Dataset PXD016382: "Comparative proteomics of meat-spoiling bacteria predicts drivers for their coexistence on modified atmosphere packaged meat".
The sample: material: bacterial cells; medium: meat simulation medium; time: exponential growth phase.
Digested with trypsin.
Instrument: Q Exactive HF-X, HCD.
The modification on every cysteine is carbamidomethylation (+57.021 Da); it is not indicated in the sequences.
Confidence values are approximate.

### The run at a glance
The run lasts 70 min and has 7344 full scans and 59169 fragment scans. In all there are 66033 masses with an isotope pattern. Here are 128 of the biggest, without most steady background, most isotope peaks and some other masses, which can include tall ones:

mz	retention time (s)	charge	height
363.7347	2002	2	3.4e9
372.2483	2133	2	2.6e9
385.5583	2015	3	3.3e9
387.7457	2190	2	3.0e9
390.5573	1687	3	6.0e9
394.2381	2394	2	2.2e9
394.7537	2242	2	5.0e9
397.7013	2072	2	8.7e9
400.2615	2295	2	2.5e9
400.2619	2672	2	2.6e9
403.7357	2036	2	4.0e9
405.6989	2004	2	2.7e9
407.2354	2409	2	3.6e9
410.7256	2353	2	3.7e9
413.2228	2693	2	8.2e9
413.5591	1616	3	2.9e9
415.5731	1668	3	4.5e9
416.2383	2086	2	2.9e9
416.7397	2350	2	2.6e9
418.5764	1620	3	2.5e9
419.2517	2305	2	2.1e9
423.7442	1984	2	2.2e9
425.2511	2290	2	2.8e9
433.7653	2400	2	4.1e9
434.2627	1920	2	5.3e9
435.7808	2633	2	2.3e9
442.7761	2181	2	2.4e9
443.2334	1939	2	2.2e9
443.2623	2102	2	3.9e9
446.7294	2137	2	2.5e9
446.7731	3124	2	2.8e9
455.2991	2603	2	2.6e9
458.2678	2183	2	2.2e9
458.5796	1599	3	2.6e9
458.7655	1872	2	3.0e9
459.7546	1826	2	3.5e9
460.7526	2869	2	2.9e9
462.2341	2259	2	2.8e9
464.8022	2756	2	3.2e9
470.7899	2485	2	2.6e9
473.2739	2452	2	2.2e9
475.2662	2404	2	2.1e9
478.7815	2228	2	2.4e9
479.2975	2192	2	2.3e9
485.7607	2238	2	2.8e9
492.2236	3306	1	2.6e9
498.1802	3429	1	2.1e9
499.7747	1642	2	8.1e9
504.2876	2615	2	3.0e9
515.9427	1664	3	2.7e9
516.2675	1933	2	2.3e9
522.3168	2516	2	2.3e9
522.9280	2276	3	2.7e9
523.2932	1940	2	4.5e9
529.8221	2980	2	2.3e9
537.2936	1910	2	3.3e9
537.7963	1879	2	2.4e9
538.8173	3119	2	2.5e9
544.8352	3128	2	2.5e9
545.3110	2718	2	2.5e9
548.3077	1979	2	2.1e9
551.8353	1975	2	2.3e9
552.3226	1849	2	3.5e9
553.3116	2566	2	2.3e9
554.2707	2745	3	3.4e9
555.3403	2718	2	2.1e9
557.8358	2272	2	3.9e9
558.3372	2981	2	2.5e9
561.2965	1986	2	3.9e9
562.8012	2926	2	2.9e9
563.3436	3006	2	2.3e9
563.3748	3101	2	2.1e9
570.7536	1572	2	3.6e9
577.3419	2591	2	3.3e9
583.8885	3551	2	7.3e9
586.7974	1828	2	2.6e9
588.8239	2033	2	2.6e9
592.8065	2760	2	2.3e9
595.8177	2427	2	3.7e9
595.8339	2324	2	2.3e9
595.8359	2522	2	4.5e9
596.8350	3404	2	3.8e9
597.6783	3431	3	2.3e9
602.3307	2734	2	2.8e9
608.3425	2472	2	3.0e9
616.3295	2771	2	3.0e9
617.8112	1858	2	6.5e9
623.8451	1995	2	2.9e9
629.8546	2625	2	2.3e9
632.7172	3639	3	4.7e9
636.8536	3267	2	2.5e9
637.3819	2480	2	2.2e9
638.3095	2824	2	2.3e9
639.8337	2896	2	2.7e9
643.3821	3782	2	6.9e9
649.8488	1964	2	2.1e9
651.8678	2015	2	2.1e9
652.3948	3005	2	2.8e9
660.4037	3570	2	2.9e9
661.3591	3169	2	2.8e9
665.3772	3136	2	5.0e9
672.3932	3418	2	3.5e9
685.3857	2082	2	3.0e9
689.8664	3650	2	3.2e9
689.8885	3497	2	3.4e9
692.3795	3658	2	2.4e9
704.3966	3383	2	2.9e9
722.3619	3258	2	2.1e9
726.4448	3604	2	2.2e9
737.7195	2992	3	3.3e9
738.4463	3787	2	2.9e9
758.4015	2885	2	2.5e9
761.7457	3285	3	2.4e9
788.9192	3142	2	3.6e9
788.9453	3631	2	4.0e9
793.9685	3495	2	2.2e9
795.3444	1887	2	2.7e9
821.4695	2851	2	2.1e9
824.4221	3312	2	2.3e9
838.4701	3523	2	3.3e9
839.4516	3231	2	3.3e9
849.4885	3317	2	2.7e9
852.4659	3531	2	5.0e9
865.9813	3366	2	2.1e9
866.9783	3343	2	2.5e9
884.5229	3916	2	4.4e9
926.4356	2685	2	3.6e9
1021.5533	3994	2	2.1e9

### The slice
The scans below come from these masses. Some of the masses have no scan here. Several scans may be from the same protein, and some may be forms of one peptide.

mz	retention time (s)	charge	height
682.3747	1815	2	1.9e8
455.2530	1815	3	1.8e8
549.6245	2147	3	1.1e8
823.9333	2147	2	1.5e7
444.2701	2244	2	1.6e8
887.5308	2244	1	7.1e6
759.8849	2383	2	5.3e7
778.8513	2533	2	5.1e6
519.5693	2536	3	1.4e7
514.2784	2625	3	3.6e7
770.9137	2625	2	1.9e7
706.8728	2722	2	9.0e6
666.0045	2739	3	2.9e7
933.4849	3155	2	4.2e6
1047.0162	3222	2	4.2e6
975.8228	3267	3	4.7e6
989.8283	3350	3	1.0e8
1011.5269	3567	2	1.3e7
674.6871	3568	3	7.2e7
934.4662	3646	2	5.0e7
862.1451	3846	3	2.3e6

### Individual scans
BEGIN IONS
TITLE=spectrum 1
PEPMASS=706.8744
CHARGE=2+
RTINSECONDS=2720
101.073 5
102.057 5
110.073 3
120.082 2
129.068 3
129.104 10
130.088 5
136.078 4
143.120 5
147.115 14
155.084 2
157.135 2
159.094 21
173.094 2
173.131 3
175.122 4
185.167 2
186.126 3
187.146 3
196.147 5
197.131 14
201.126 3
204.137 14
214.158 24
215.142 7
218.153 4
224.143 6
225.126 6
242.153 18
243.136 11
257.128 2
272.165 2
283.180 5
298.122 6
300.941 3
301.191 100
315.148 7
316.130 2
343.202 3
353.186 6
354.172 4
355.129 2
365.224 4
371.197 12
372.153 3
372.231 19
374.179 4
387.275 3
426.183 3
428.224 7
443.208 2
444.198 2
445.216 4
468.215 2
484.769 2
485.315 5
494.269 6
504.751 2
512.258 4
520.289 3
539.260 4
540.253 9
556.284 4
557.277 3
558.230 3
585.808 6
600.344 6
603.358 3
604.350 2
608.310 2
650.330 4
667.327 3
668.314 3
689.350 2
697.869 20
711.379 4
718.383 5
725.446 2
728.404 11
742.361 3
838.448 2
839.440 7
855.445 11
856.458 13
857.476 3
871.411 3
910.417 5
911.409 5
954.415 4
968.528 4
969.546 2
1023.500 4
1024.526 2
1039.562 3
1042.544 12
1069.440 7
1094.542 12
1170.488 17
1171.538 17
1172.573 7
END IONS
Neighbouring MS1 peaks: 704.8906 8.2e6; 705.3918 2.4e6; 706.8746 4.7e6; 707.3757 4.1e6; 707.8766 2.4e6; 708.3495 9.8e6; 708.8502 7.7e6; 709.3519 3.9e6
Fragment annotation:
| m/z | ion |
|---|---|
| 101.073 | a(1) |
| 102.057 | Imm-E |
| 129.104 | y(1)-H2O |
| 130.088 | y(1)-NH3 |
| 147.115 | y(1) |
| 155.084 | int. PG |
| 159.094 | Imm-W |
| 186.126 | y(2)-H2O |
| 204.137 | y(2) |
| 214.158 | a(2) |
| 224.143 | b(2)-H2O |
| 225.126 | b(2)-NH3 |
| 242.153 | b(2) |
| 257.128 | int. QQ |
| 283.180 | y(3)-H2O |
| 301.191 | y(3) |
| 315.148 | int. WQ |
| 343.202 | a(3) |
| 353.186 | b(3)-H2O |
| 354.172 | b(3)-NH3 |
| 371.197 | b(3) |
| 372.153 | int. QQD |
| 372.231 | y(4) |
| 443.208 | int. WQQ |
| 485.315 | y(5) |
| 540.253 | b(4)-NH3 |
| 557.277 | b(4) |
| 600.344 | y(6) |
| 667.327 | b(5)-H2O |
| 668.314 | b(5)-NH3 |
| 697.869 | precursor-H2O(2+) |
| 711.379 | y(7)-NH3 |
| 728.404 | y(7) |
| 838.448 | y(8)-H2O |
| 839.440 | y(8)-NH3 |
| 856.458 | y(8) |
| 910.417 | b(7)-H2O |
| 911.409 | b(7)-NH3 |
| 1023.500 | b(8)-H2O |
| 1024.526 | y(9)-H2O |
| 1042.544 | y(9) |
| 1094.542 | b(9)-H2O |
Best hit: QLEWQQDLAPGK (firm, 99%)
Source protein: phosphatidylserine decarboxylase (psd, A0A1D2LQ04)
Further peaks fit a co-eluting peptide: IEMALHDTDVLR, charge 2, m/z 706.87; its peaks: y(1) 175.122, b(2) 243.136, b(3) 374.179, y(3) 387.275, b(4) 445.216, y(5) 603.358, y(6) 718.383, y(7) 855.445, y(8) 968.528, y(9) 1039.562

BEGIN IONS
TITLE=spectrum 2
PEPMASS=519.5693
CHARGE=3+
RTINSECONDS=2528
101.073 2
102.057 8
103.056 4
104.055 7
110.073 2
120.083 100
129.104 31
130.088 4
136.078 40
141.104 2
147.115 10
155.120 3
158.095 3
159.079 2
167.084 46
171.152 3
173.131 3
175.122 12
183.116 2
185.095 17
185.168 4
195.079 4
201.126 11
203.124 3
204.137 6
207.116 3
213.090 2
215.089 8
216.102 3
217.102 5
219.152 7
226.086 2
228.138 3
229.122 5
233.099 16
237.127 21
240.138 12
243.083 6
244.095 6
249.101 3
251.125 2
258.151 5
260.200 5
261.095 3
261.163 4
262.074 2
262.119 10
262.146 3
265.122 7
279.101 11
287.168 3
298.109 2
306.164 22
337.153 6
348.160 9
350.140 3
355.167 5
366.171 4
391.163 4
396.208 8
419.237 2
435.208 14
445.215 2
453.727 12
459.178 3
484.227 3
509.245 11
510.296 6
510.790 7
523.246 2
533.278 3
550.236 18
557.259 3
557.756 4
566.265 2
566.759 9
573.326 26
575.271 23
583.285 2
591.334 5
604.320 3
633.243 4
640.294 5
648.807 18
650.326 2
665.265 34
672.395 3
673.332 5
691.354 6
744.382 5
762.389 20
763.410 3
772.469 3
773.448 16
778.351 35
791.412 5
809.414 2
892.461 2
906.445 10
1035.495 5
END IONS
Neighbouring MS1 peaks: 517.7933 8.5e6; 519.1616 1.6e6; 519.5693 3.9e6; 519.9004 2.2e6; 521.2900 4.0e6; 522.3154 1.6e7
Fragment annotation:
| m/z | ion |
|---|---|
| 102.057 | a(1) |
| 104.055 | Imm-M |
| 120.083 | Imm-F |
| 158.095 | y(1)-NH3 |
| 175.122 | y(1) |
| 201.126 | int. LD-CO |
| 216.102 | int. NE-CO |
| 226.086 | int. NE-H2O |
| 229.122 | int. LD |
| 233.099 | a(2) |
| 240.138 | int. EK-H2O |
| 243.083 | b(2)-H2O |
| 244.095 | int. NE |
| 258.151 | int. EK |
| 261.095 | b(2) |
| 306.164 | y(2) |
| 435.208 | y(3) |
| 445.215 | y(7)-NH3(2+) |
| 453.727 | y(7)(2+) |
| 509.245 | y(8)-H2O(2+) |
| 550.236 | y(4) |
| 566.265 | y(9)-H2O(2+) |
| 566.759 | y(9)-NH3(2+) |
| 575.271 | y(9)(2+) |
| 633.243 | b(5)-H2O |
| 640.294 | y(10)-NH3(2+) |
| 648.807 | y(10)(2+) |
| 665.265 | y(5) |
| 778.351 | y(6) |
| 906.445 | y(7) |
| 1035.495 | y(8) |
Best hit: EMFNEKLDDEMR (firm, 99%)
Source protein: Peptide chain release factor 1 (prfA, A0A1D2KDG6)
Further peaks fit a co-eluting peptide: TYTVPMVAR, charge 2, m/z 519.28; its peaks: b(2) 265.122, b(3) 366.171, y(5) 573.326, y(6) 672.395, y(7) 773.448

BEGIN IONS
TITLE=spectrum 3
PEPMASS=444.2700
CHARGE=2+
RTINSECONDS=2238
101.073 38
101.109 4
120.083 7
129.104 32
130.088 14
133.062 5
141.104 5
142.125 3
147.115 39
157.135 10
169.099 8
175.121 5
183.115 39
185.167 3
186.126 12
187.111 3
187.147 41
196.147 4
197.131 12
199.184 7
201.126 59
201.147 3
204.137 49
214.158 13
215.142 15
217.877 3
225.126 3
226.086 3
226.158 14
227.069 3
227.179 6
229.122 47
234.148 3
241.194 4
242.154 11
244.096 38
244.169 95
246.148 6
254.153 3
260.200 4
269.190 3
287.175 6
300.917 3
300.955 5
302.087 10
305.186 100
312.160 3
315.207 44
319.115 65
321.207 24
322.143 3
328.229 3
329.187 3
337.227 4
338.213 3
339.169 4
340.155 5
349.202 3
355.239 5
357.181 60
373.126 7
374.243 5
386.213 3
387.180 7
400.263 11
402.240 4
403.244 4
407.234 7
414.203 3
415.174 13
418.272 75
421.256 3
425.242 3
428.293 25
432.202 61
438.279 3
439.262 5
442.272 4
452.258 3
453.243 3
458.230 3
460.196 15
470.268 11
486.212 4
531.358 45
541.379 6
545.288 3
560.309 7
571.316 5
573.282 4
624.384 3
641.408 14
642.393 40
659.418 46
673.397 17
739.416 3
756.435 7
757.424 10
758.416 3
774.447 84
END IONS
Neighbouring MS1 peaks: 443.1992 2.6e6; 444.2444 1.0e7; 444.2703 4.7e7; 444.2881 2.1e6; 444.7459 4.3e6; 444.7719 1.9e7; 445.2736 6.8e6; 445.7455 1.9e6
Fragment annotation:
| m/z | ion |
|---|---|
| 101.073 | Imm-Q |
| 101.109 | Imm-K |
| 129.104 | y(1)-H2O |
| 130.088 | y(1)-NH3 |
| 147.115 | y(1) |
| 186.126 | y(2)-H2O |
| 187.111 | y(2)-NH3 |
| 199.184 | int. IL-CO |
| 201.126 | a(2) |
| 204.137 | y(2) |
| 214.158 | int. QI-CO |
| 227.179 | int. IL |
| 229.122 | b(2) |
| 242.154 | int. QI |
| 244.096 | int. DQ |
| 287.175 | y(3)-H2O |
| 305.186 | y(3) |
| 321.207 | y(6)-H2O(2+) |
| 329.187 | a(3) |
| 339.169 | b(3)-H2O |
| 340.155 | b(3)-NH3 |
| 355.239 | int. QIL |
| 357.181 | b(3) |
| 400.263 | y(4)-H2O |
| 418.272 | y(4) |
| 442.272 | a(4) |
| 452.258 | b(4)-H2O |
| 453.243 | b(4)-NH3 |
| 470.268 | b(4) |
| 531.358 | y(5) |
| 641.408 | y(6)-H2O |
| 642.393 | y(6)-NH3 |
| 659.418 | y(6) |
| 756.435 | y(7)-H2O |
| 757.424 | y(7)-NH3 |
| 774.447 | y(7) |
Best hit: LDQILTGK (firm, 99%)
Source protein: Peptide chain release factor 1 (prfA, A0A1D2KDG6)
Further peaks fit a co-eluting peptide: TIIADGGIK, charge 2, m/z 444.27; its peaks: b(2) 215.142, y(2) 260.200, b(3) 328.229, y(4) 374.243, y(6) 560.309, b(6) 571.316, y(7) 673.397

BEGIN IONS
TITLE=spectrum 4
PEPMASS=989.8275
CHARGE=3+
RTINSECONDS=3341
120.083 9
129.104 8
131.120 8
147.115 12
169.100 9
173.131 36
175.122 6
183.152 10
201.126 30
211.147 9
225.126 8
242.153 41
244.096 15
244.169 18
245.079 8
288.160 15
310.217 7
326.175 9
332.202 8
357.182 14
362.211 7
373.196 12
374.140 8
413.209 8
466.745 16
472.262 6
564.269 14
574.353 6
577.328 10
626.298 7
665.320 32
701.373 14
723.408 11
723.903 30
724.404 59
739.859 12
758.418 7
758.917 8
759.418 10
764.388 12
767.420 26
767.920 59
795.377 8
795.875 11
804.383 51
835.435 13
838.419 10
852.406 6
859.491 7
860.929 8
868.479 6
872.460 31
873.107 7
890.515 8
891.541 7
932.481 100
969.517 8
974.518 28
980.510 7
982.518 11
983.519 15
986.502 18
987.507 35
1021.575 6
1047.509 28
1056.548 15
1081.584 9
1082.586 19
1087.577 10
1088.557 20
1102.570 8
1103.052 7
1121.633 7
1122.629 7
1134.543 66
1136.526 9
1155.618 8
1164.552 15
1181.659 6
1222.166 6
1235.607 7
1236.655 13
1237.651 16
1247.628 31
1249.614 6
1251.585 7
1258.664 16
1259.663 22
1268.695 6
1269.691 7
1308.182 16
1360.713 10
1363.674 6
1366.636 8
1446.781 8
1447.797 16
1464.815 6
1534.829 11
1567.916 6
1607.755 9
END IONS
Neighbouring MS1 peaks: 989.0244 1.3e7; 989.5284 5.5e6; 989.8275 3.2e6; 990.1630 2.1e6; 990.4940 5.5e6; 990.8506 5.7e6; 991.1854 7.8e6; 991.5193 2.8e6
Fragment annotation:
| m/z | ion |
|---|---|
| 129.104 | y(1)-H2O |
| 147.115 | y(1) |
| 225.126 | b(2)-NH3 |
| 242.153 | b(2) |
| 288.160 | int. VTS |
| 357.182 | int. LNE |
| 362.211 | y(3) |
| 373.196 | b(3) |
| 413.209 | int. LSDP |
| 466.745 | y(9)(2+) |
| 472.262 | b(4) |
| 564.269 | y(5) |
| 626.298 | b(10)(2+) |
| 665.320 | y(6) |
| 739.859 | b(12)(2+) |
| 764.388 | y(7) |
| 795.377 | b(13)-H2O(2+) |
| 795.875 | b(13)-NH3(2+) |
| 804.383 | b(13)(2+) |
| 835.435 | y(8) |
| 852.406 | b(14)-NH3(2+) |
| 860.929 | b(14)(2+) |
| 932.481 | y(9) |
| 1047.509 | y(10) |
| 1134.543 | y(11) |
| 1164.552 | b(9) |
| 1247.628 | y(12) |
| 1251.585 | b(10) |
| 1360.713 | y(13) |
| 1363.674 | y(24)(2+) |
| 1607.755 | b(13) |
Best hit: LQMVEDRYESLNELLSDPAVTSDTNK (firm, 99%)
Source protein: Peptide chain release factor 1 (prfA, A0A1D2KDG6)

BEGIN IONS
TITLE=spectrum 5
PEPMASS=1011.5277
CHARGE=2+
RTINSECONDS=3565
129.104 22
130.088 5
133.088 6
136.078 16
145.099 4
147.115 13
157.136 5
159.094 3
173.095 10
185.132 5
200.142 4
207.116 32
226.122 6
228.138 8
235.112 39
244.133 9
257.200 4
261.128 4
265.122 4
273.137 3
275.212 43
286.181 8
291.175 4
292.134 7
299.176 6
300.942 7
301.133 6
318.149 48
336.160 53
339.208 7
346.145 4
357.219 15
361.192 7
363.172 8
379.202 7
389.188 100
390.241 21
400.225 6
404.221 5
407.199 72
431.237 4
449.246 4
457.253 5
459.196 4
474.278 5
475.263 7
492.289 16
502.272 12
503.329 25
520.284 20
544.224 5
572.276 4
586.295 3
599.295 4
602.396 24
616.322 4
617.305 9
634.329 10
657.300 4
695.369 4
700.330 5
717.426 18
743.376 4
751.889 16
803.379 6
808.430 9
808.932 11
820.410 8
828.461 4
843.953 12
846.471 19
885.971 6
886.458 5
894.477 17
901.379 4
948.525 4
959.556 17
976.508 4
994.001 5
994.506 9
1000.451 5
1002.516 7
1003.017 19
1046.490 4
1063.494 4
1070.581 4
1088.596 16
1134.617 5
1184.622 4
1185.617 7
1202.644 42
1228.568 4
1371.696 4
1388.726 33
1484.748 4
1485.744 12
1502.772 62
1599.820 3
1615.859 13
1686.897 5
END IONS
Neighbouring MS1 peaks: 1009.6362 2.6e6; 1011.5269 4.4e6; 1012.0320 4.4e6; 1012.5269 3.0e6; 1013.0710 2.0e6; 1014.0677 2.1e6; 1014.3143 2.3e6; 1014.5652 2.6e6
Fragment annotation:
| m/z | ion |
|---|---|
| 129.104 | y(1)-H2O |
| 130.088 | y(1)-NH3 |
| 136.078 | Imm-Y |
| 145.099 | int. TA-CO |
| 147.115 | y(1) |
| 157.136 | int. AI-CO |
| 159.094 | Imm-W |
| 173.095 | int. TA |
| 185.132 | int. AI |
| 200.142 | int. IN-CO |
| 207.116 | a(2) |
| 228.138 | int. IN |
| 235.112 | b(2) |
| 244.133 | int. DK |
| 257.200 | y(2)-H2O |
| 265.122 | int. YT |
| 273.137 | int. NW-CO |
| 275.212 | y(2) |
| 286.181 | int. TAI |
| 299.176 | int. AIN |
| 301.133 | int. NW |
| 318.149 | b(3)-H2O |
| 336.160 | b(3) |
| 357.219 | int. LDK |
| 379.202 | a(4) |
| 389.188 | b(4)-H2O |
| 390.241 | y(3) |
| 400.225 | int. TAIN |
| 407.199 | b(4) |
| 449.246 | int. YTAI |
| 492.289 | a(5) |
| 502.272 | b(5)-H2O |
| 503.329 | y(4) |
| 520.284 | b(5) |
| 544.224 | int. NWNE |
| 602.396 | y(5) |
| 616.322 | b(6)-H2O |
| 617.305 | b(6)-NH3 |
| 634.329 | b(6) |
| 717.426 | y(6) |
| 743.376 | y(12)-NH3(2+) |
| 751.889 | y(12)(2+) |
| 803.379 | b(7)-NH3 |
| 808.430 | y(13)(2+) |
| 808.932 | y(13)(2+)+i |
| 820.410 | b(7) |
| 828.461 | y(7)-H2O |
| 843.953 | y(14)(2+) |
| 846.471 | y(7) |
| 885.971 | y(15)-NH3(2+) |
| 894.477 | y(15)(2+) |
| 959.556 | y(8) |
| 1002.516 | precursor-H2O(2+) |
| 1003.017 | precursor-NH3(2+) |
| 1063.494 | b(9) |
| 1070.581 | y(9)-H2O |
| 1088.596 | y(9) |
| 1185.617 | y(10)-NH3 |
| 1202.644 | y(10) |
| 1371.696 | y(11)-NH3 |
| 1388.726 | y(11) |
| 1484.748 | y(12)-H2O |
| 1485.744 | y(12)-NH3 |
| 1502.772 | y(12) |
| 1615.859 | y(13) |
| 1686.897 | y(14) |
Best hit: AYTAINWNEIEDVLDKK (firm, 99%)
Source protein: Ribonucleoside-diphosphate reductase subunit beta (CNY62_10780, A0A291KHW6)

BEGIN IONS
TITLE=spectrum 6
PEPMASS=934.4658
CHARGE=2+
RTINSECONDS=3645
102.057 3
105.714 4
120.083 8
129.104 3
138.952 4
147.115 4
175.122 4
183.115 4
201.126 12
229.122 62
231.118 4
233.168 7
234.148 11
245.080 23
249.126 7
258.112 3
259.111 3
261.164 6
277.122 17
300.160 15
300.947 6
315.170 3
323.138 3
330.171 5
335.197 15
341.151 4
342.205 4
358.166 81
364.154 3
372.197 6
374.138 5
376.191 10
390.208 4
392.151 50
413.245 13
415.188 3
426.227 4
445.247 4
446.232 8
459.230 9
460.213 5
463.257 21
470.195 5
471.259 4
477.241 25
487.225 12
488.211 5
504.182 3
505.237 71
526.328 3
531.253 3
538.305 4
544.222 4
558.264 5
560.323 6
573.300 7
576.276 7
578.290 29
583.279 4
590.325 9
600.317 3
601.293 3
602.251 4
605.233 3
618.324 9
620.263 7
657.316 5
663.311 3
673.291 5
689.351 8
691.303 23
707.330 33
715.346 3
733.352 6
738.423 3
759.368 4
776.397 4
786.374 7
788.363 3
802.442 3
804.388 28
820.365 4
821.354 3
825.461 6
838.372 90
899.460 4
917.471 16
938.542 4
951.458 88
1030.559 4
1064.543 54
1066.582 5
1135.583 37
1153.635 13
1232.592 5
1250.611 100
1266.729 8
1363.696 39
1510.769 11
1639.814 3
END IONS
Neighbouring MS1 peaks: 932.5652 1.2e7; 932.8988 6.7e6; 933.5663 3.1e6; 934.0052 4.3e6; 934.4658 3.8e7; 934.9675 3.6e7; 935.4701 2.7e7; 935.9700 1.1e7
Fragment annotation:
| m/z | ion |
|---|---|
| 102.057 | Imm-E |
| 120.083 | Imm-F |
| 129.104 | y(1)-H2O |
| 147.115 | y(1) |
| 201.126 | a(2) |
| 229.122 | b(2) |
| 233.168 | int. FI-CO |
| 234.148 | y(2) |
| 245.080 | int. DE |
| 249.126 | int. EF-CO |
| 259.111 | int. EF-H2O |
| 261.164 | int. FI |
| 277.122 | int. EF |
| 300.160 | int. IDA |
| 330.171 | a(3) |
| 335.197 | y(3) |
| 358.166 | b(3) |
| 372.197 | int. EFI-H2O |
| 374.138 | int. DEF-H2O |
| 376.191 | int. FID |
| 390.208 | int. EFI |
| 392.151 | int. DEF |
| 413.245 | int. IDAL |
| 445.247 | y(4)-H2O |
| 446.232 | y(4)-NH3 |
| 463.257 | y(4) |
| 477.241 | a(4) |
| 487.225 | b(4)-H2O |
| 504.182 | int. MEDQ |
| 505.237 | b(4) |
| 578.290 | y(5) |
| 590.325 | a(5) |
| 600.317 | b(5)-H2O |
| 618.324 | b(5) |
| 707.330 | y(6) |
| 715.346 | b(6)-H2O |
| 733.352 | b(6) |
| 776.397 | a(7) |
| 786.374 | b(7)-H2O |
| 804.388 | b(7) |
| 820.365 | y(7)-H2O |
| 821.354 | y(7)-NH3 |
| 838.372 | y(7) |
| 899.460 | b(8)-H2O |
| 917.471 | b(8) |
| 951.458 | y(8) |
| 1030.559 | b(9) |
| 1064.543 | y(9) |
| 1135.583 | y(10) |
| 1232.592 | y(11)-H2O |
| 1250.611 | y(11) |
| 1363.696 | y(12) |
| 1510.769 | y(13) |
| 1639.814 | y(14) |
Best hit: IDEFIDALIMEDQTSK (firm, 99%)
Source protein: Peptide chain release factor 1 (prfA, A0A1D2KDG6)
Further peaks fit a co-eluting peptide: ETQELLSQLSSLSYIR, charge 2, m/z 934.01; its peaks: y(1) 175.122, y(4) 538.305, b(5) 601.293, y(6) 738.423, y(7) 825.461, y(8) 938.542, y(10) 1153.635, y(11) 1266.729

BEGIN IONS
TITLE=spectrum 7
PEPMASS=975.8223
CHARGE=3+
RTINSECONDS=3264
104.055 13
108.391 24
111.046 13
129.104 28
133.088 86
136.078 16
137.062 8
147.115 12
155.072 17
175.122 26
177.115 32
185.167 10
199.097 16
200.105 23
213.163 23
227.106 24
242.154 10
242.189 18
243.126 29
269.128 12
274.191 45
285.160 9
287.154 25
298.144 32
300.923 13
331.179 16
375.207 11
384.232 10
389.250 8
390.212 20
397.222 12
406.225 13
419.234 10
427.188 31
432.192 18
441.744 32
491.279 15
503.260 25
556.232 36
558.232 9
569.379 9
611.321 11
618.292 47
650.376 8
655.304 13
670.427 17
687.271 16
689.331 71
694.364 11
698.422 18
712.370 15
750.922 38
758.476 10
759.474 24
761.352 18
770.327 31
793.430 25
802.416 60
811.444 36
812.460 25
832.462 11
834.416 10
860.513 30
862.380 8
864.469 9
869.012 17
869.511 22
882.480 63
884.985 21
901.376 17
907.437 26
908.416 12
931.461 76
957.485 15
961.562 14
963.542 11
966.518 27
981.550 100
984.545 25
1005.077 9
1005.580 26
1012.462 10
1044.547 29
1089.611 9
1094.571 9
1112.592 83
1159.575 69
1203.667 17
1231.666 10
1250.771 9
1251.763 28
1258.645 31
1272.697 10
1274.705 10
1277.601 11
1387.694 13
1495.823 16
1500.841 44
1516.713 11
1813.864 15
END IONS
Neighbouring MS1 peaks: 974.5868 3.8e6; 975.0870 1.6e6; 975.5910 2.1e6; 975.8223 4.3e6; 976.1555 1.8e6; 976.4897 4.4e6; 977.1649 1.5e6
Fragment annotation:
| m/z | ion |
|---|---|
| 104.055 | Imm-M |
| 175.122 | y(1) |
| 227.106 | int. PE |
| 274.191 | y(2) |
| 298.144 | int. PEA |
| 397.222 | b(8)-H2O(2+) |
| 406.225 | b(8)(2+) |
| 427.188 | int. PEAE |
| 441.744 | b(9)(2+) |
| 491.279 | b(10)(2+) |
| 503.260 | y(4) |
| 556.232 | int. PEAEE |
| 611.321 | b(6) |
| 618.292 | y(5) |
| 655.304 | int. PEAEEV |
| 689.331 | y(6) |
| 694.364 | b(7)-H2O |
| 712.370 | b(7) |
| 793.430 | b(8)-H2O |
| 802.416 | y(7) |
| 811.444 | b(8) |
| 834.416 | b(16)(2+) |
| 864.469 | b(9)-H2O |
| 882.480 | b(9) |
| 907.437 | y(16)(2+) |
| 931.461 | y(8) |
| 963.542 | b(10)-H2O |
| 981.550 | b(10) |
| 1044.547 | y(9) |
| 1094.571 | b(11)-H2O |
| 1112.592 | b(11) |
| 1159.575 | y(10) |
| 1258.645 | y(11) |
| 1387.694 | y(12) |
| 1813.864 | y(16) |
Best hit: IHTSTATVAVMPEAEEVDIEIADNDVR (firm, 99%)
Source protein: Peptide chain release factor 1 (prfA, A0A1D2KDG6)
Further peaks fit a co-eluting peptide: QASYPSLNQTPIFISAGR, charge 2, m/z 975.52; its peaks: b(2) 200.105, y(4) 390.212, y(8) 860.513, y(9) 961.562, y(11) 1203.667, y(14) 1500.841

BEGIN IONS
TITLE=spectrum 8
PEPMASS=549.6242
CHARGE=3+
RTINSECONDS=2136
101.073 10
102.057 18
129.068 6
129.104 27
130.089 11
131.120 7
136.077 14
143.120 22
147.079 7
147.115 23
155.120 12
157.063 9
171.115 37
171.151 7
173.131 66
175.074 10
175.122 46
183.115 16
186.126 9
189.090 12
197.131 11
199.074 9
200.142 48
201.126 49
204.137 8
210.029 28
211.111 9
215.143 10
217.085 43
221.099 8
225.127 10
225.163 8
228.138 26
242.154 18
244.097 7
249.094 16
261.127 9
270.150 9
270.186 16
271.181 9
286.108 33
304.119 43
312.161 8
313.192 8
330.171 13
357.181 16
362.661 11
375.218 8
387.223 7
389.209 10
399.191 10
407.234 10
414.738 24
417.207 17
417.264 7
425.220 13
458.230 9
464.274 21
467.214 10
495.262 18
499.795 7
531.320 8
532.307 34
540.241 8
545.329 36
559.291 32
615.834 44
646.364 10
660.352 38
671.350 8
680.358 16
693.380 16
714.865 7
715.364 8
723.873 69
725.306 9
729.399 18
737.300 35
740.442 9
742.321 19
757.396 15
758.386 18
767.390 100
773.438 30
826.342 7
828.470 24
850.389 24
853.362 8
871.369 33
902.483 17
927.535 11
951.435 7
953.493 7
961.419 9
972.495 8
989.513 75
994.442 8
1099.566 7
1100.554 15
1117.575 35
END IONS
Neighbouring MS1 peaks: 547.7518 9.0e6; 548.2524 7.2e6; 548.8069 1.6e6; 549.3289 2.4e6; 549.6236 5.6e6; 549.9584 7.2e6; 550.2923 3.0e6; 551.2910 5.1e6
Fragment annotation:
| m/z | ion |
|---|---|
| 101.073 | Imm-Q |
| 102.057 | Imm-E |
| 129.104 | y(1)-H2O |
| 130.089 | y(1)-NH3 |
| 147.115 | y(1) |
| 173.131 | a(2) |
| 183.115 | b(2)-H2O |
| 201.126 | b(2) |
| 270.150 | b(3)-H2O |
| 286.108 | int. SSE-H2O |
| 304.119 | int. SSE |
| 312.161 | int. SEI-H2O |
| 330.171 | int. SEI |
| 357.181 | int. IDQ |
| 387.223 | y(6)(2+) |
| 389.209 | a(4) |
| 399.191 | b(4)-H2O |
| 417.207 | b(4) |
| 417.264 | y(3) |
| 458.230 | int. SEIQ |
| 495.262 | y(8)(2+) |
| 545.329 | y(4) |
| 559.291 | y(9)(2+) |
| 615.834 | y(10)(2+) |
| 660.352 | y(5) |
| 671.350 | y(11)-H2O(2+) |
| 680.358 | y(11)(2+) |
| 714.865 | y(12)-H2O(2+) |
| 715.364 | y(12)-NH3(2+) |
| 723.873 | y(12)(2+) |
| 758.386 | y(13)-H2O(2+) |
| 767.390 | y(13)(2+) |
| 773.438 | y(6) |
| 902.483 | y(7) |
| 972.495 | y(8)-NH3 |
| 989.513 | y(8) |
| 1099.566 | y(9)-H2O |
| 1100.554 | y(9)-NH3 |
| 1117.575 | y(9) |
Best hit: ISSEIQSEIDQNRK (firm, 99%)
Source protein: Peptide chain release factor 1 (prfA, A0A1D2KDG6)

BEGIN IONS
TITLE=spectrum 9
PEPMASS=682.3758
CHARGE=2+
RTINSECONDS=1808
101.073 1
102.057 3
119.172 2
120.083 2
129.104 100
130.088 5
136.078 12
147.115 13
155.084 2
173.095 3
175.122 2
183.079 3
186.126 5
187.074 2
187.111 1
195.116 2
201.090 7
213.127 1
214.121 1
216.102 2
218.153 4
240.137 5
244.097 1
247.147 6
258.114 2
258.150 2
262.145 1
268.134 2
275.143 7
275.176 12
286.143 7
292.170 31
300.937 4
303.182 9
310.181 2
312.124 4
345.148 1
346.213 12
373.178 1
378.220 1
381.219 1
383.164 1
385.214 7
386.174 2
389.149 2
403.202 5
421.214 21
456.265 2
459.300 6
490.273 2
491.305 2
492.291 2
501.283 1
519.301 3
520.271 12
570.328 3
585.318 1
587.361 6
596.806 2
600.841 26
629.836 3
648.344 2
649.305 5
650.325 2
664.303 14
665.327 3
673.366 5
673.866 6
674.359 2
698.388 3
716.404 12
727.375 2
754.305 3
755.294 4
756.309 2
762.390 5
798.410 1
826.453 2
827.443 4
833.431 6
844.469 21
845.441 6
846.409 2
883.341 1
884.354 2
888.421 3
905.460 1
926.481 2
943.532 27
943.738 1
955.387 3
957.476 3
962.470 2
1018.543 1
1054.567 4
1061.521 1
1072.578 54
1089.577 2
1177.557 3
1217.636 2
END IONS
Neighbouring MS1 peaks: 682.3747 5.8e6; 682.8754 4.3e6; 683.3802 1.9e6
Fragment annotation:
| m/z | ion |
|---|---|
| 101.073 | Imm-Q |
| 102.057 | Imm-E |
| 129.104 | y(1)-H2O |
| 130.088 | y(1)-NH3 |
| 136.078 | Imm-Y |
| 147.115 | y(1) |
| 218.153 | y(2) |
| 258.114 | int. QE |
| 258.150 | y(3)-NH3 |
| 275.143 | b(2)-NH3 |
| 275.176 | y(3) |
| 292.170 | b(2) |
| 346.213 | y(4) |
| 386.174 | int. QEQ |
| 403.202 | b(3)-H2O |
| 421.214 | b(3) |
| 459.300 | y(5) |
| 570.328 | y(6)-NH3 |
| 587.361 | y(6) |
| 600.841 | y(11)(2+) |
| 648.344 | b(5) |
| 673.366 | precursor-H2O(2+) |
| 673.866 | precursor-NH3(2+) |
| 698.388 | y(7)-H2O |
| 716.404 | y(7) |
| 826.453 | y(8)-H2O |
| 827.443 | y(8)-NH3 |
| 844.469 | y(8) |
| 888.421 | b(7)-NH3 |
| 943.532 | y(9) |
| 1018.543 | b(8) |
| 1054.567 | y(10)-H2O |
| 1072.578 | y(10) |
| 1089.577 | b(9) |
| 1217.636 | b(11) |
Best hit: YKEVQEQLAGAK (firm, 99%)
Source protein: Peptide chain release factor 1 (prfA, A0A1D2KDG6)

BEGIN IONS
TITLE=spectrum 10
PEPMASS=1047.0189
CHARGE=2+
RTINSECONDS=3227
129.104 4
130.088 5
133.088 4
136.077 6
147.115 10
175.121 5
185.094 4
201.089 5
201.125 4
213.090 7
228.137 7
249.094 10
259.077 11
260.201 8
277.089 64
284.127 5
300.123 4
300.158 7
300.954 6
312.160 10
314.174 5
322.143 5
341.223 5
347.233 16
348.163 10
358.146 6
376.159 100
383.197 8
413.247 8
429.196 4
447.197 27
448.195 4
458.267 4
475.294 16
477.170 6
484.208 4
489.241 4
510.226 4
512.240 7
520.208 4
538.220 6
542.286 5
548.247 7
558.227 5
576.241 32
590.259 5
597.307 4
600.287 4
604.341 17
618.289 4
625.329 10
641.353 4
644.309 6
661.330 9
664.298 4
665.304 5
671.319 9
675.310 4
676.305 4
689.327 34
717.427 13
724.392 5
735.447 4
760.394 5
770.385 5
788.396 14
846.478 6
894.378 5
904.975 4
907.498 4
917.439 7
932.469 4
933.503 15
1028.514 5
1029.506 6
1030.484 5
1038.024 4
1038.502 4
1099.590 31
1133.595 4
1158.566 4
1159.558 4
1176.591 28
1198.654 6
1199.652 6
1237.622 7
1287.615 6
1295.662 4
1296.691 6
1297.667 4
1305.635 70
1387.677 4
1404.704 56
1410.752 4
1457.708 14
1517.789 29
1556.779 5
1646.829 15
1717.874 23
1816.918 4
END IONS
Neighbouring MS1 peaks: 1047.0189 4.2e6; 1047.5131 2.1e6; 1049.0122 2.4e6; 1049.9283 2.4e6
Fragment annotation:
| m/z | ion |
|---|---|
| 129.104 | y(1)-H2O |
| 130.088 | y(1)-NH3 |
| 147.115 | y(1) |
| 201.089 | int. AE |
| 201.125 | int. SL |
| 213.090 | b(2)-CH4SO |
| 249.094 | a(2) |
| 259.077 | b(2)-H2O |
| 260.201 | y(2) |
| 277.089 | b(2) |
| 300.158 | int. EVA |
| 312.160 | b(3)-CH4SO |
| 314.174 | int. AEL |
| 347.233 | y(3) |
| 348.163 | a(3) |
| 358.146 | b(3)-H2O |
| 376.159 | b(3) |
| 383.197 | b(4)-CH4SO |
| 413.247 | int. VAEL |
| 447.197 | b(4) |
| 458.267 | y(4)-NH3 |
| 475.294 | y(4) |
| 512.240 | b(5)-CH4SO |
| 548.247 | a(5) |
| 558.227 | b(5)-H2O |
| 576.241 | b(5) |
| 604.341 | y(5) |
| 625.329 | b(6)-CH4SO |
| 661.330 | a(6) |
| 671.319 | b(6)-H2O |
| 689.327 | b(6) |
| 717.427 | y(6) |
| 724.392 | b(7)-CH4SO |
| 770.385 | b(7)-H2O |
| 788.396 | b(7) |
| 917.439 | b(8) |
| 933.503 | y(8) |
| 1038.502 | precursor-NH3(2+) |
| 1159.558 | y(10)-NH3 |
| 1176.591 | y(10) |
| 1287.615 | y(11)-H2O |
| 1305.635 | y(11) |
| 1387.677 | y(12)-NH3 |
| 1404.704 | y(12) |
| 1517.789 | y(13) |
| 1646.829 | y(14) |
| 1717.874 | y(15) |
Best hit: M(+15.99)EVAELVEENSELEQSLK (firm, 99%)
Source protein: Peptide chain release factor 1 (prfA, A0A1D2KDG6)

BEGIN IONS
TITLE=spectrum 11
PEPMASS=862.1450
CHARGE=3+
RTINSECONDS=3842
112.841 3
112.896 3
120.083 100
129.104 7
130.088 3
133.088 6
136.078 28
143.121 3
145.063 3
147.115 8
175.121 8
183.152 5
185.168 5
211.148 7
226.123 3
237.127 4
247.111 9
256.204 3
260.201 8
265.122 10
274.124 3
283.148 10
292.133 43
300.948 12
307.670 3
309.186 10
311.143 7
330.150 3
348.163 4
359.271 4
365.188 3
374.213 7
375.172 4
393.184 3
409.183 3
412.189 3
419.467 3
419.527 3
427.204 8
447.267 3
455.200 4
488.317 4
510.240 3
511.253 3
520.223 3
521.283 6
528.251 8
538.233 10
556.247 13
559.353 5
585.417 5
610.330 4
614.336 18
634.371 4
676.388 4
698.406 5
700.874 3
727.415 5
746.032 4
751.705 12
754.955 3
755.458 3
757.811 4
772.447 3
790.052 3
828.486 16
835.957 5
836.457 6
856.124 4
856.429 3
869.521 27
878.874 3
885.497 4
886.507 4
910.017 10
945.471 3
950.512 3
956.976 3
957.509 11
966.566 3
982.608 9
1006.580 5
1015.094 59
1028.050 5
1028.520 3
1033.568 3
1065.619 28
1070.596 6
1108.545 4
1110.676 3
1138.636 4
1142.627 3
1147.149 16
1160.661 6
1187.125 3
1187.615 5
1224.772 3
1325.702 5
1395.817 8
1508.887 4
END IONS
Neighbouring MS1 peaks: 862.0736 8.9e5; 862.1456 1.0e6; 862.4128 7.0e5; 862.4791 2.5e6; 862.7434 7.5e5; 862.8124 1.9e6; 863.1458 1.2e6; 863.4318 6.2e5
Fragment annotation:
| m/z | ion |
|---|---|
| 120.083 | Imm-F |
| 129.104 | y(1)-H2O |
| 130.088 | y(1)-NH3 |
| 136.078 | Imm-Y |
| 145.063 | b(2) |
| 147.115 | y(1) |
| 183.152 | int. PL-CO |
| 211.148 | int. PL |
| 237.127 | int. YT-CO |
| 247.111 | int. YT-H2O |
| 260.201 | y(2) |
| 265.122 | int. YT |
| 274.124 | b(3)-H2O |
| 283.148 | int. FY-CO |
| 292.133 | b(3) |
| 311.143 | int. FY |
| 359.271 | y(3) |
| 374.213 | int. PLY |
| 412.189 | int. FYT |
| 427.204 | a(4) |
| 455.200 | b(4) |
| 488.317 | y(4) |
| 521.283 | int. PLYF |
| 528.251 | a(5) |
| 538.233 | b(5)-H2O |
| 556.247 | b(5) |
| 559.353 | y(5) |
| 610.330 | int. PNVAEV |
| 634.371 | int. PLYFL |
| 698.406 | y(13)(2+) |
| 754.955 | y(14)(2+) |
| 755.458 | y(14)(2+)+i |
| 828.486 | y(15)(2+) |
| 869.521 | y(8) |
| 910.017 | y(16)(2+) |
| 966.566 | y(17)(2+) |
| 982.608 | y(9) |
| 1006.580 | y(18)-NH3(2+) |
| 1015.094 | y(18)(2+) |
| 1065.619 | y(19)(2+) |
| 1138.636 | y(20)-NH3(2+) |
| 1147.149 | y(20)(2+) |
| 1395.817 | y(13) |
| 1508.887 | y(14) |
Best hit: SGFYTPLYFLGNNKLPNVAEVIK (firm, 99%)
Source protein: Ribonucleoside-diphosphate reductase subunit beta (CNY62_10780, A0A291KHW6)

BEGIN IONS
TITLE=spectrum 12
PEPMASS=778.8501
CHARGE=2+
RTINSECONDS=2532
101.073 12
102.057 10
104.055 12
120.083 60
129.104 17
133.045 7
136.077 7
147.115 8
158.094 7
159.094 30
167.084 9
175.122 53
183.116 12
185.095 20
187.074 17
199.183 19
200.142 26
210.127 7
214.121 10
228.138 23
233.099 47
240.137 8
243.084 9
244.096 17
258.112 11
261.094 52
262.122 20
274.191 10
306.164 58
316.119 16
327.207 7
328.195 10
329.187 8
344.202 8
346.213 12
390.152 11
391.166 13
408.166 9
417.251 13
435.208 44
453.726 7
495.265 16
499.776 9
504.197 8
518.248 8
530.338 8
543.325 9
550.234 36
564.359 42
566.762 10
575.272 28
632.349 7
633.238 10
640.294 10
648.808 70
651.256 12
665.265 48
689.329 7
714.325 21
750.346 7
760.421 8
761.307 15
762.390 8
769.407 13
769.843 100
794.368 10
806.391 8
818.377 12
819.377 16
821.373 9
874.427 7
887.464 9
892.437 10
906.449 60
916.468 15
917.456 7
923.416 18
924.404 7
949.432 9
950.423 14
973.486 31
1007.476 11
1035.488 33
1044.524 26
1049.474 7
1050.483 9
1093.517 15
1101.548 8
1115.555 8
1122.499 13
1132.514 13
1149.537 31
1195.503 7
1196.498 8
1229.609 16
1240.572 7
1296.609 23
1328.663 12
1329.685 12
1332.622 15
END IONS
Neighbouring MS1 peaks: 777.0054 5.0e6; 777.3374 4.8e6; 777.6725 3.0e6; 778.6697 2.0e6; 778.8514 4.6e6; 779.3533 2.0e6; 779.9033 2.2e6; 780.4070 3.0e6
Same neutral mass as scan 2, in a different charge state and at about the same time. Shared peaks include scan 2's y(3), y(4), y(5), y(7), y(7)(2+), y(8), y(9)(2+) and y(10)(2+).
Fragment annotation:
| m/z | ion |
|---|---|
| 102.057 | a(1) |
| 104.055 | Imm-M |
| 120.083 | Imm-F |
| 158.094 | y(1)-NH3 |
| 175.122 | y(1) |
| 233.099 | a(2) |
| 243.084 | b(2)-H2O |
| 244.096 | int. NE |
| 261.094 | b(2) |
| 262.122 | int. FN |
| 306.164 | y(2) |
| 390.152 | b(3)-H2O |
| 391.166 | int. FNE |
| 408.166 | b(3) |
| 435.208 | y(3) |
| 453.726 | y(7)(2+) |
| 504.197 | b(4)-H2O |
| 518.248 | y(8)(2+) |
| 550.234 | y(4) |
| 566.762 | y(9)-NH3(2+) |
| 575.272 | y(9)(2+) |
| 633.238 | b(5)-H2O |
| 640.294 | y(10)-NH3(2+) |
| 648.808 | y(10)(2+) |
| 651.256 | b(5) |
| 665.265 | y(5) |
| 714.325 | y(11)(2+) |
| 769.843 | precursor-H2O(2+) |
| 874.427 | b(7)-H2O |
| 892.437 | b(7) |
| 906.449 | y(7) |
| 1035.488 | y(8) |
| 1122.499 | b(9) |
| 1132.514 | y(9)-NH3 |
| 1149.537 | y(9) |
| 1296.609 | y(10) |
Best hit: EMFNEKLDDEMR (firm, 99%)
Source protein: Peptide chain release factor 1 (prfA, A0A1D2KDG6)

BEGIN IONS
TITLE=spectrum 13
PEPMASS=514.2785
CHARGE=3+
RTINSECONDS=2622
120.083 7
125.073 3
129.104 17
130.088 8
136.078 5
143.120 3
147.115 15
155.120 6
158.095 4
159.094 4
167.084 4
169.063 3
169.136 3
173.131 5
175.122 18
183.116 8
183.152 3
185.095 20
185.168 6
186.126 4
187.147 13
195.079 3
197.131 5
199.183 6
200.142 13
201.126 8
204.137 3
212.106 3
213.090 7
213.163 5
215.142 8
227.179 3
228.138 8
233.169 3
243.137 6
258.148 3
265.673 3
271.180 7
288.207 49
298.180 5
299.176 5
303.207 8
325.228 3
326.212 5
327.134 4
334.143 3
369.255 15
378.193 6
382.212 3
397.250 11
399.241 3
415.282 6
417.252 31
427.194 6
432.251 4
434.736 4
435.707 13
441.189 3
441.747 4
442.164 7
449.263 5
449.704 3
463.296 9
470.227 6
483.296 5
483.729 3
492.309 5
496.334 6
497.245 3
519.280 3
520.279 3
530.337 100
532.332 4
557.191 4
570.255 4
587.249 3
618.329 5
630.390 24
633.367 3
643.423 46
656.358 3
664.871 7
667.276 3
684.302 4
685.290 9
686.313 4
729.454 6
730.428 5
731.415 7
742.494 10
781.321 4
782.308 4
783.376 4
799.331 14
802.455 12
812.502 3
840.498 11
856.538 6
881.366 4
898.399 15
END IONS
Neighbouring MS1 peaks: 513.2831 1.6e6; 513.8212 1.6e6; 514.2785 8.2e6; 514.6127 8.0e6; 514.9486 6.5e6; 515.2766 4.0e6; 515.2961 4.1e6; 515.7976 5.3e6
Fragment annotation:
| m/z | ion |
|---|---|
| 158.095 | y(1)-NH3 |
| 175.122 | y(1) |
| 185.095 | a(2) |
| 185.168 | int. VI-CO |
| 195.079 | b(2)-H2O |
| 199.183 | int. II-CO |
| 212.106 | int. PN |
| 213.090 | b(2) |
| 213.163 | int. VI |
| 215.142 | int. IE-CO |
| 227.179 | int. II |
| 243.137 | int. IE |
| 265.673 | y(4)(2+) |
| 271.180 | y(2)-NH3 |
| 288.207 | y(2) |
| 327.134 | b(3) |
| 334.143 | b(6)-H2O(2+) |
| 399.241 | y(3)-H2O |
| 417.252 | y(3) |
| 441.189 | b(8)-NH3(2+) |
| 442.164 | b(4) |
| 449.704 | b(8)(2+) |
| 497.245 | b(9)-H2O(2+) |
| 530.337 | y(4) |
| 557.191 | b(5) |
| 643.423 | y(5) |
| 656.358 | y(11)-NH3(2+) |
| 664.871 | y(11)(2+) |
| 667.276 | b(6)-H2O |
| 684.302 | int. PNDDKN |
| 685.290 | b(6) |
| 742.494 | y(6) |
| 781.321 | b(7)-H2O |
| 782.308 | b(7)-NH3 |
| 799.331 | b(7) |
| 856.538 | y(7) |
| 898.399 | b(8) |
Best hit: DPNDDKNVIIEIR (firm, 99%)
Source protein: Peptide chain release factor 1 (prfA, A0A1D2KDG6)

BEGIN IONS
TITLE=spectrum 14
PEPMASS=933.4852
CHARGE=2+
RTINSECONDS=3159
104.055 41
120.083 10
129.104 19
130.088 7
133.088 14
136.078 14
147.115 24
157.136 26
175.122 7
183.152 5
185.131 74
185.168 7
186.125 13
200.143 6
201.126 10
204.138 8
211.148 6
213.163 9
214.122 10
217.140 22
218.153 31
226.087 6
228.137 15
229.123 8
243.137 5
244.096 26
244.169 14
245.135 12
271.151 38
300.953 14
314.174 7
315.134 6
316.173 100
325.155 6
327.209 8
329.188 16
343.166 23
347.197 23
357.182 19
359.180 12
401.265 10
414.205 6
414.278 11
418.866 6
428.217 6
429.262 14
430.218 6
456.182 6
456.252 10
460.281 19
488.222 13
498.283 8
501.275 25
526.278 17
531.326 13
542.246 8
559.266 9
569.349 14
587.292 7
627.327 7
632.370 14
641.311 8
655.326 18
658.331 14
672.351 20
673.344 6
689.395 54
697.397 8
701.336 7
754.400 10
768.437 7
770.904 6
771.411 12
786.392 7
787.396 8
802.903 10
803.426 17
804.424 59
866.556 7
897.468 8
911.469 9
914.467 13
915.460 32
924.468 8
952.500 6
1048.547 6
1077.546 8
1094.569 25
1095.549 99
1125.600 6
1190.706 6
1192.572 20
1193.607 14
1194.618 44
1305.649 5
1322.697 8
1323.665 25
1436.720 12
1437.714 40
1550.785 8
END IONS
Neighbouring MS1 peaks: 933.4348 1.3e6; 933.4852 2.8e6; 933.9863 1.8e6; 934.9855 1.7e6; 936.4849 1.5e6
Fragment annotation:
| m/z | ion |
|---|---|
| 104.055 | Imm-M |
| 129.104 | y(1)-H2O |
| 130.088 | y(1)-NH3 |
| 136.078 | Imm-Y |
| 147.115 | y(1) |
| 157.136 | a(2) |
| 185.131 | b(2) |
| 200.143 | y(2)-H2O |
| 201.126 | y(2)-NH3 |
| 217.140 | int. LM-CO |
| 218.153 | y(2) |
| 226.087 | int. NE-H2O |
| 228.137 | int. IN |
| 229.123 | int. EV |
| 243.137 | int. LE |
| 244.096 | int. NE |
| 245.135 | int. LM |
| 314.174 | int. ALE |
| 316.173 | b(3) |
| 325.155 | int. NEV-H2O |
| 329.188 | y(3)-H2O |
| 343.166 | int. NEV |
| 347.197 | y(3) |
| 357.182 | int. INE |
| 359.180 | int. MIN |
| 401.265 | a(4) |
| 429.262 | b(4) |
| 456.252 | int. INEV |
| 460.281 | y(4) |
| 488.222 | int. MINE |
| 526.278 | b(5)-NH3 |
| 531.326 | y(5) |
| 632.370 | y(6) |
| 655.326 | b(6)-NH3 |
| 672.351 | b(6) |
| 689.395 | y(7) |
| 771.411 | b(7) |
| 787.396 | y(8)-NH3 |
| 804.424 | y(8) |
| 914.467 | y(9)-H2O |
| 915.460 | y(9)-NH3 |
| 924.468 | precursor-H2O(2+) |
| 1077.546 | y(10)-H2O |
| 1095.549 | y(10) |
| 1194.618 | y(11) |
| 1305.649 | y(12)-H2O |
| 1323.665 | y(12) |
| 1437.714 | y(13) |
| 1550.785 | y(14) |
Best hit: ALMINEVYQN(+0.98)GTALEAK (firm, 99%)
Source protein: Ribonucleoside-diphosphate reductase subunit beta (CNY62_10780, A0A291KHW6)

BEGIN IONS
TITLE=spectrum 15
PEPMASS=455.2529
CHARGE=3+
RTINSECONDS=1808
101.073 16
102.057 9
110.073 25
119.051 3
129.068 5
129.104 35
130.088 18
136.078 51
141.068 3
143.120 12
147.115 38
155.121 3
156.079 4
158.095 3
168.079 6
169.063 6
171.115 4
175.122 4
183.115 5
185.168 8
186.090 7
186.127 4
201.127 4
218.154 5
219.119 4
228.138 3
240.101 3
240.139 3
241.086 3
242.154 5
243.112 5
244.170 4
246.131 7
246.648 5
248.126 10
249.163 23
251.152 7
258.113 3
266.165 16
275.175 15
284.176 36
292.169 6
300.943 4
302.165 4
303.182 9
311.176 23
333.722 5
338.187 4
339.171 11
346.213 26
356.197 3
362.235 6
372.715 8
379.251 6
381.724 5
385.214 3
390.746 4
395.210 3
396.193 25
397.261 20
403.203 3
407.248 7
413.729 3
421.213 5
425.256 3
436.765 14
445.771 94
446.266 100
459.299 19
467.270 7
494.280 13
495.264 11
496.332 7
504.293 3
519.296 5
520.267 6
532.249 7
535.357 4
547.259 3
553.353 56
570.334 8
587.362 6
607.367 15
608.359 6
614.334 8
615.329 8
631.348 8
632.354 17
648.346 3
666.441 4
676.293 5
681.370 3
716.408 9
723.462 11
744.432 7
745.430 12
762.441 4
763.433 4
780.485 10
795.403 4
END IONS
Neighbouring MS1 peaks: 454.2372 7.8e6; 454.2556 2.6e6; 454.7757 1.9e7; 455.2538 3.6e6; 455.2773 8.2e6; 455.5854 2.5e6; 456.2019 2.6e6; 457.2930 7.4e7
The same neutral mass as scan 9, at another charge and at about the same time. The peaks in common include that scan's b(5), y(1), y(2), y(3), y(4), y(5), y(6) and y(7).
Fragment annotation:
| m/z | ion |
|---|---|
| 101.073 | Imm-Q |
| 102.057 | Imm-E |
| 129.104 | y(1)-H2O |
| 130.088 | y(1)-NH3 |
| 136.078 | Imm-Y |
| 147.115 | y(1) |
| 201.127 | y(2)-NH3 |
| 218.154 | y(2) |
| 275.175 | y(3) |
| 292.169 | b(2) |
| 346.213 | y(4) |
| 403.203 | b(3)-H2O |
| 413.729 | y(8)-H2O(2+) |
| 421.213 | b(3) |
| 459.299 | y(5) |
| 570.334 | y(6)-NH3 |
| 587.362 | y(6) |
| 648.346 | b(5) |
| 716.408 | y(7) |
Best hit: YKEVQEQLAGAK (firm, 99%)
Source protein: Peptide chain release factor 1 (prfA, A0A1D2KDG6)
Further peaks fit a co-eluting peptide: QGGLGVIHK, charge 2, m/z 454.77; its peaks: b(2) 186.090, b(3) 243.112, y(2) 284.176, b(4) 356.197, y(3) 397.261, y(4) 496.332, y(5) 553.353, y(6) 666.441, y(7) 723.462, b(8) 762.441, y(8) 780.485

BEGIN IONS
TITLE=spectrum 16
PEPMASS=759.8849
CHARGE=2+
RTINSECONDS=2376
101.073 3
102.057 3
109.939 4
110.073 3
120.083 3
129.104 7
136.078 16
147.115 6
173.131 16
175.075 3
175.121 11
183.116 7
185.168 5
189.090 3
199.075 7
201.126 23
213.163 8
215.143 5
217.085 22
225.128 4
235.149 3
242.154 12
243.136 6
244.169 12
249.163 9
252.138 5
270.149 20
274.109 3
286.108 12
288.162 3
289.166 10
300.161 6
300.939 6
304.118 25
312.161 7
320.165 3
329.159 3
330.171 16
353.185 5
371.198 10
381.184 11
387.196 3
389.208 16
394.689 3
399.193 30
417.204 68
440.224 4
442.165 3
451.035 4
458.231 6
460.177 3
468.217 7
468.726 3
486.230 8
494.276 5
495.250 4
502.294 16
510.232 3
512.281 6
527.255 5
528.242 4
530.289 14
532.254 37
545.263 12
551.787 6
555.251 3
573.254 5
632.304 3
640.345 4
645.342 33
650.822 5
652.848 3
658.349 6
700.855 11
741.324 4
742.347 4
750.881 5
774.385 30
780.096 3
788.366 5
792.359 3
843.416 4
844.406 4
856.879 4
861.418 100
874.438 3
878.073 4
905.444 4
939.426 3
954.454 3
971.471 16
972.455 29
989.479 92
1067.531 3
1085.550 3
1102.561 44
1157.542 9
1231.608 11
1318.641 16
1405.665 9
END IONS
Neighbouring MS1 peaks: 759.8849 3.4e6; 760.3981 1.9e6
Compared with scan 8, the neutral mass is about 128.10 Da lighter. The peaks in common include that scan's b(2) and b(4). Shifted by that mass: that scan's y(3) to 289.166 (y(2) here), y(5) to 532.254 (y(4) here), y(6) to 645.342 (y(5) here), y(7) to 774.385 (y(6) here), y(8) to 861.418 (y(7) here).
Fragment annotation:
| m/z | ion |
|---|---|
| 101.073 | Imm-Q |
| 102.057 | Imm-E |
| 173.131 | a(2) |
| 175.075 | int. SS |
| 175.121 | y(1) |
| 183.116 | b(2)-H2O |
| 189.090 | int. SE-CO |
| 199.075 | int. SE-H2O |
| 201.126 | b(2) |
| 215.143 | int. EI-CO |
| 217.085 | int. SE |
| 225.128 | int. EI-H2O |
| 242.154 | int. IQ |
| 243.136 | int. EI |
| 270.149 | b(3)-H2O |
| 286.108 | int. SSE-H2O |
| 288.162 | b(3) |
| 289.166 | y(2) |
| 304.118 | int. SSE |
| 312.161 | int. SEI-H2O |
| 330.171 | int. SEI |
| 353.185 | int. EIQ-H2O |
| 371.198 | int. EIQ |
| 389.208 | a(4) |
| 399.193 | b(4)-H2O |
| 417.204 | b(4) |
| 458.231 | int. SEIQ |
| 486.230 | int. EIDQ |
| 502.294 | a(5) |
| 512.281 | b(5)-H2O |
| 530.289 | b(5) |
| 532.254 | y(4) |
| 551.787 | y(9)(2+) |
| 640.345 | b(6)-H2O |
| 645.342 | y(5) |
| 650.822 | y(11)-H2O(2+) |
| 658.349 | b(6) |
| 750.881 | precursor-H2O(2+) |
| 774.385 | y(6) |
| 861.418 | y(7) |
| 971.471 | y(8)-H2O |
| 972.455 | y(8)-NH3 |
| 989.479 | y(8) |
| 1102.561 | y(9) |
| 1231.608 | y(10) |
| 1318.641 | y(11) |
| 1405.665 | y(12) |
Best hit: ISSEIQSEIDQNR (firm, 99%)
Source protein: Peptide chain release factor 1 (prfA, A0A1D2KDG6)

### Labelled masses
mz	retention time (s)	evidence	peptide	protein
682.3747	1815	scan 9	YKEVQEQLAGAK	prfA
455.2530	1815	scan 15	YKEVQEQLAGAK	prfA
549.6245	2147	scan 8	ISSEIQSEIDQNRK	prfA
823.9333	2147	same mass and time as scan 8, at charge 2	ISSEIQSEIDQNRK	prfA
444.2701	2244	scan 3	LDQILTGK	prfA
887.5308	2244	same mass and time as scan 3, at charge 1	LDQILTGK	prfA
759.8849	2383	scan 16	ISSEIQSEIDQNR	prfA
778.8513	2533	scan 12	EMFNEKLDDEMR	prfA
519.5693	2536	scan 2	EMFNEKLDDEMR	prfA
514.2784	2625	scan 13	DPNDDKNVIIEIR	prfA
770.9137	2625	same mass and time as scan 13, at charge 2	DPNDDKNVIIEIR	prfA
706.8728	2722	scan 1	QLEWQQDLAPGK	psd
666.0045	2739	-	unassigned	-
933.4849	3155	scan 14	ALMINEVYQN(+0.98)GTALEAK	Ribonucleoside-diphosphate reductase subunit beta (A0A291KHW6)
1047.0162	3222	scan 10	M(+15.99)EVAELVEENSELEQSLK	prfA
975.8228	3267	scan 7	IHTSTATVAVMPEAEEVDIEIADNDVR	prfA
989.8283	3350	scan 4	LQMVEDRYESLNELLSDPAVTSDTNK	prfA
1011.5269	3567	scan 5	AYTAINWNEIEDVLDKK	Ribonucleoside-diphosphate reductase subunit beta (A0A291KHW6)
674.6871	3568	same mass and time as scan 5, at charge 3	AYTAINWNEIEDVLDKK	Ribonucleoside-diphosphate reductase subunit beta (A0A291KHW6)
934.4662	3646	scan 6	IDEFIDALIMEDQTSK	prfA
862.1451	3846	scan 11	SGFYTPLYFLGNNKLPNVAEVIK	Ribonucleoside-diphosphate reductase subunit beta (A0A291KHW6)

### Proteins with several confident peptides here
- Scans 2, 3, 4, 6, 7, 8, 9, 10, 12, 13, 15 and 16: 10 peptides of Peptide chain release factor 1 (prfA, A0A1D2KDG6). These scans cover residues 5-30, 51-74, 79-96, 103-115, 195-221, 280-293 and 327-350 of its 356 residues.
- Scans 5, 11 and 14: 3 peptides of Ribonucleoside-diphosphate reductase subunit beta (CNY62_10780, A0A291KHW6). These scans cover residues 34-50, 164-180 and 193-215 of its 347 residues.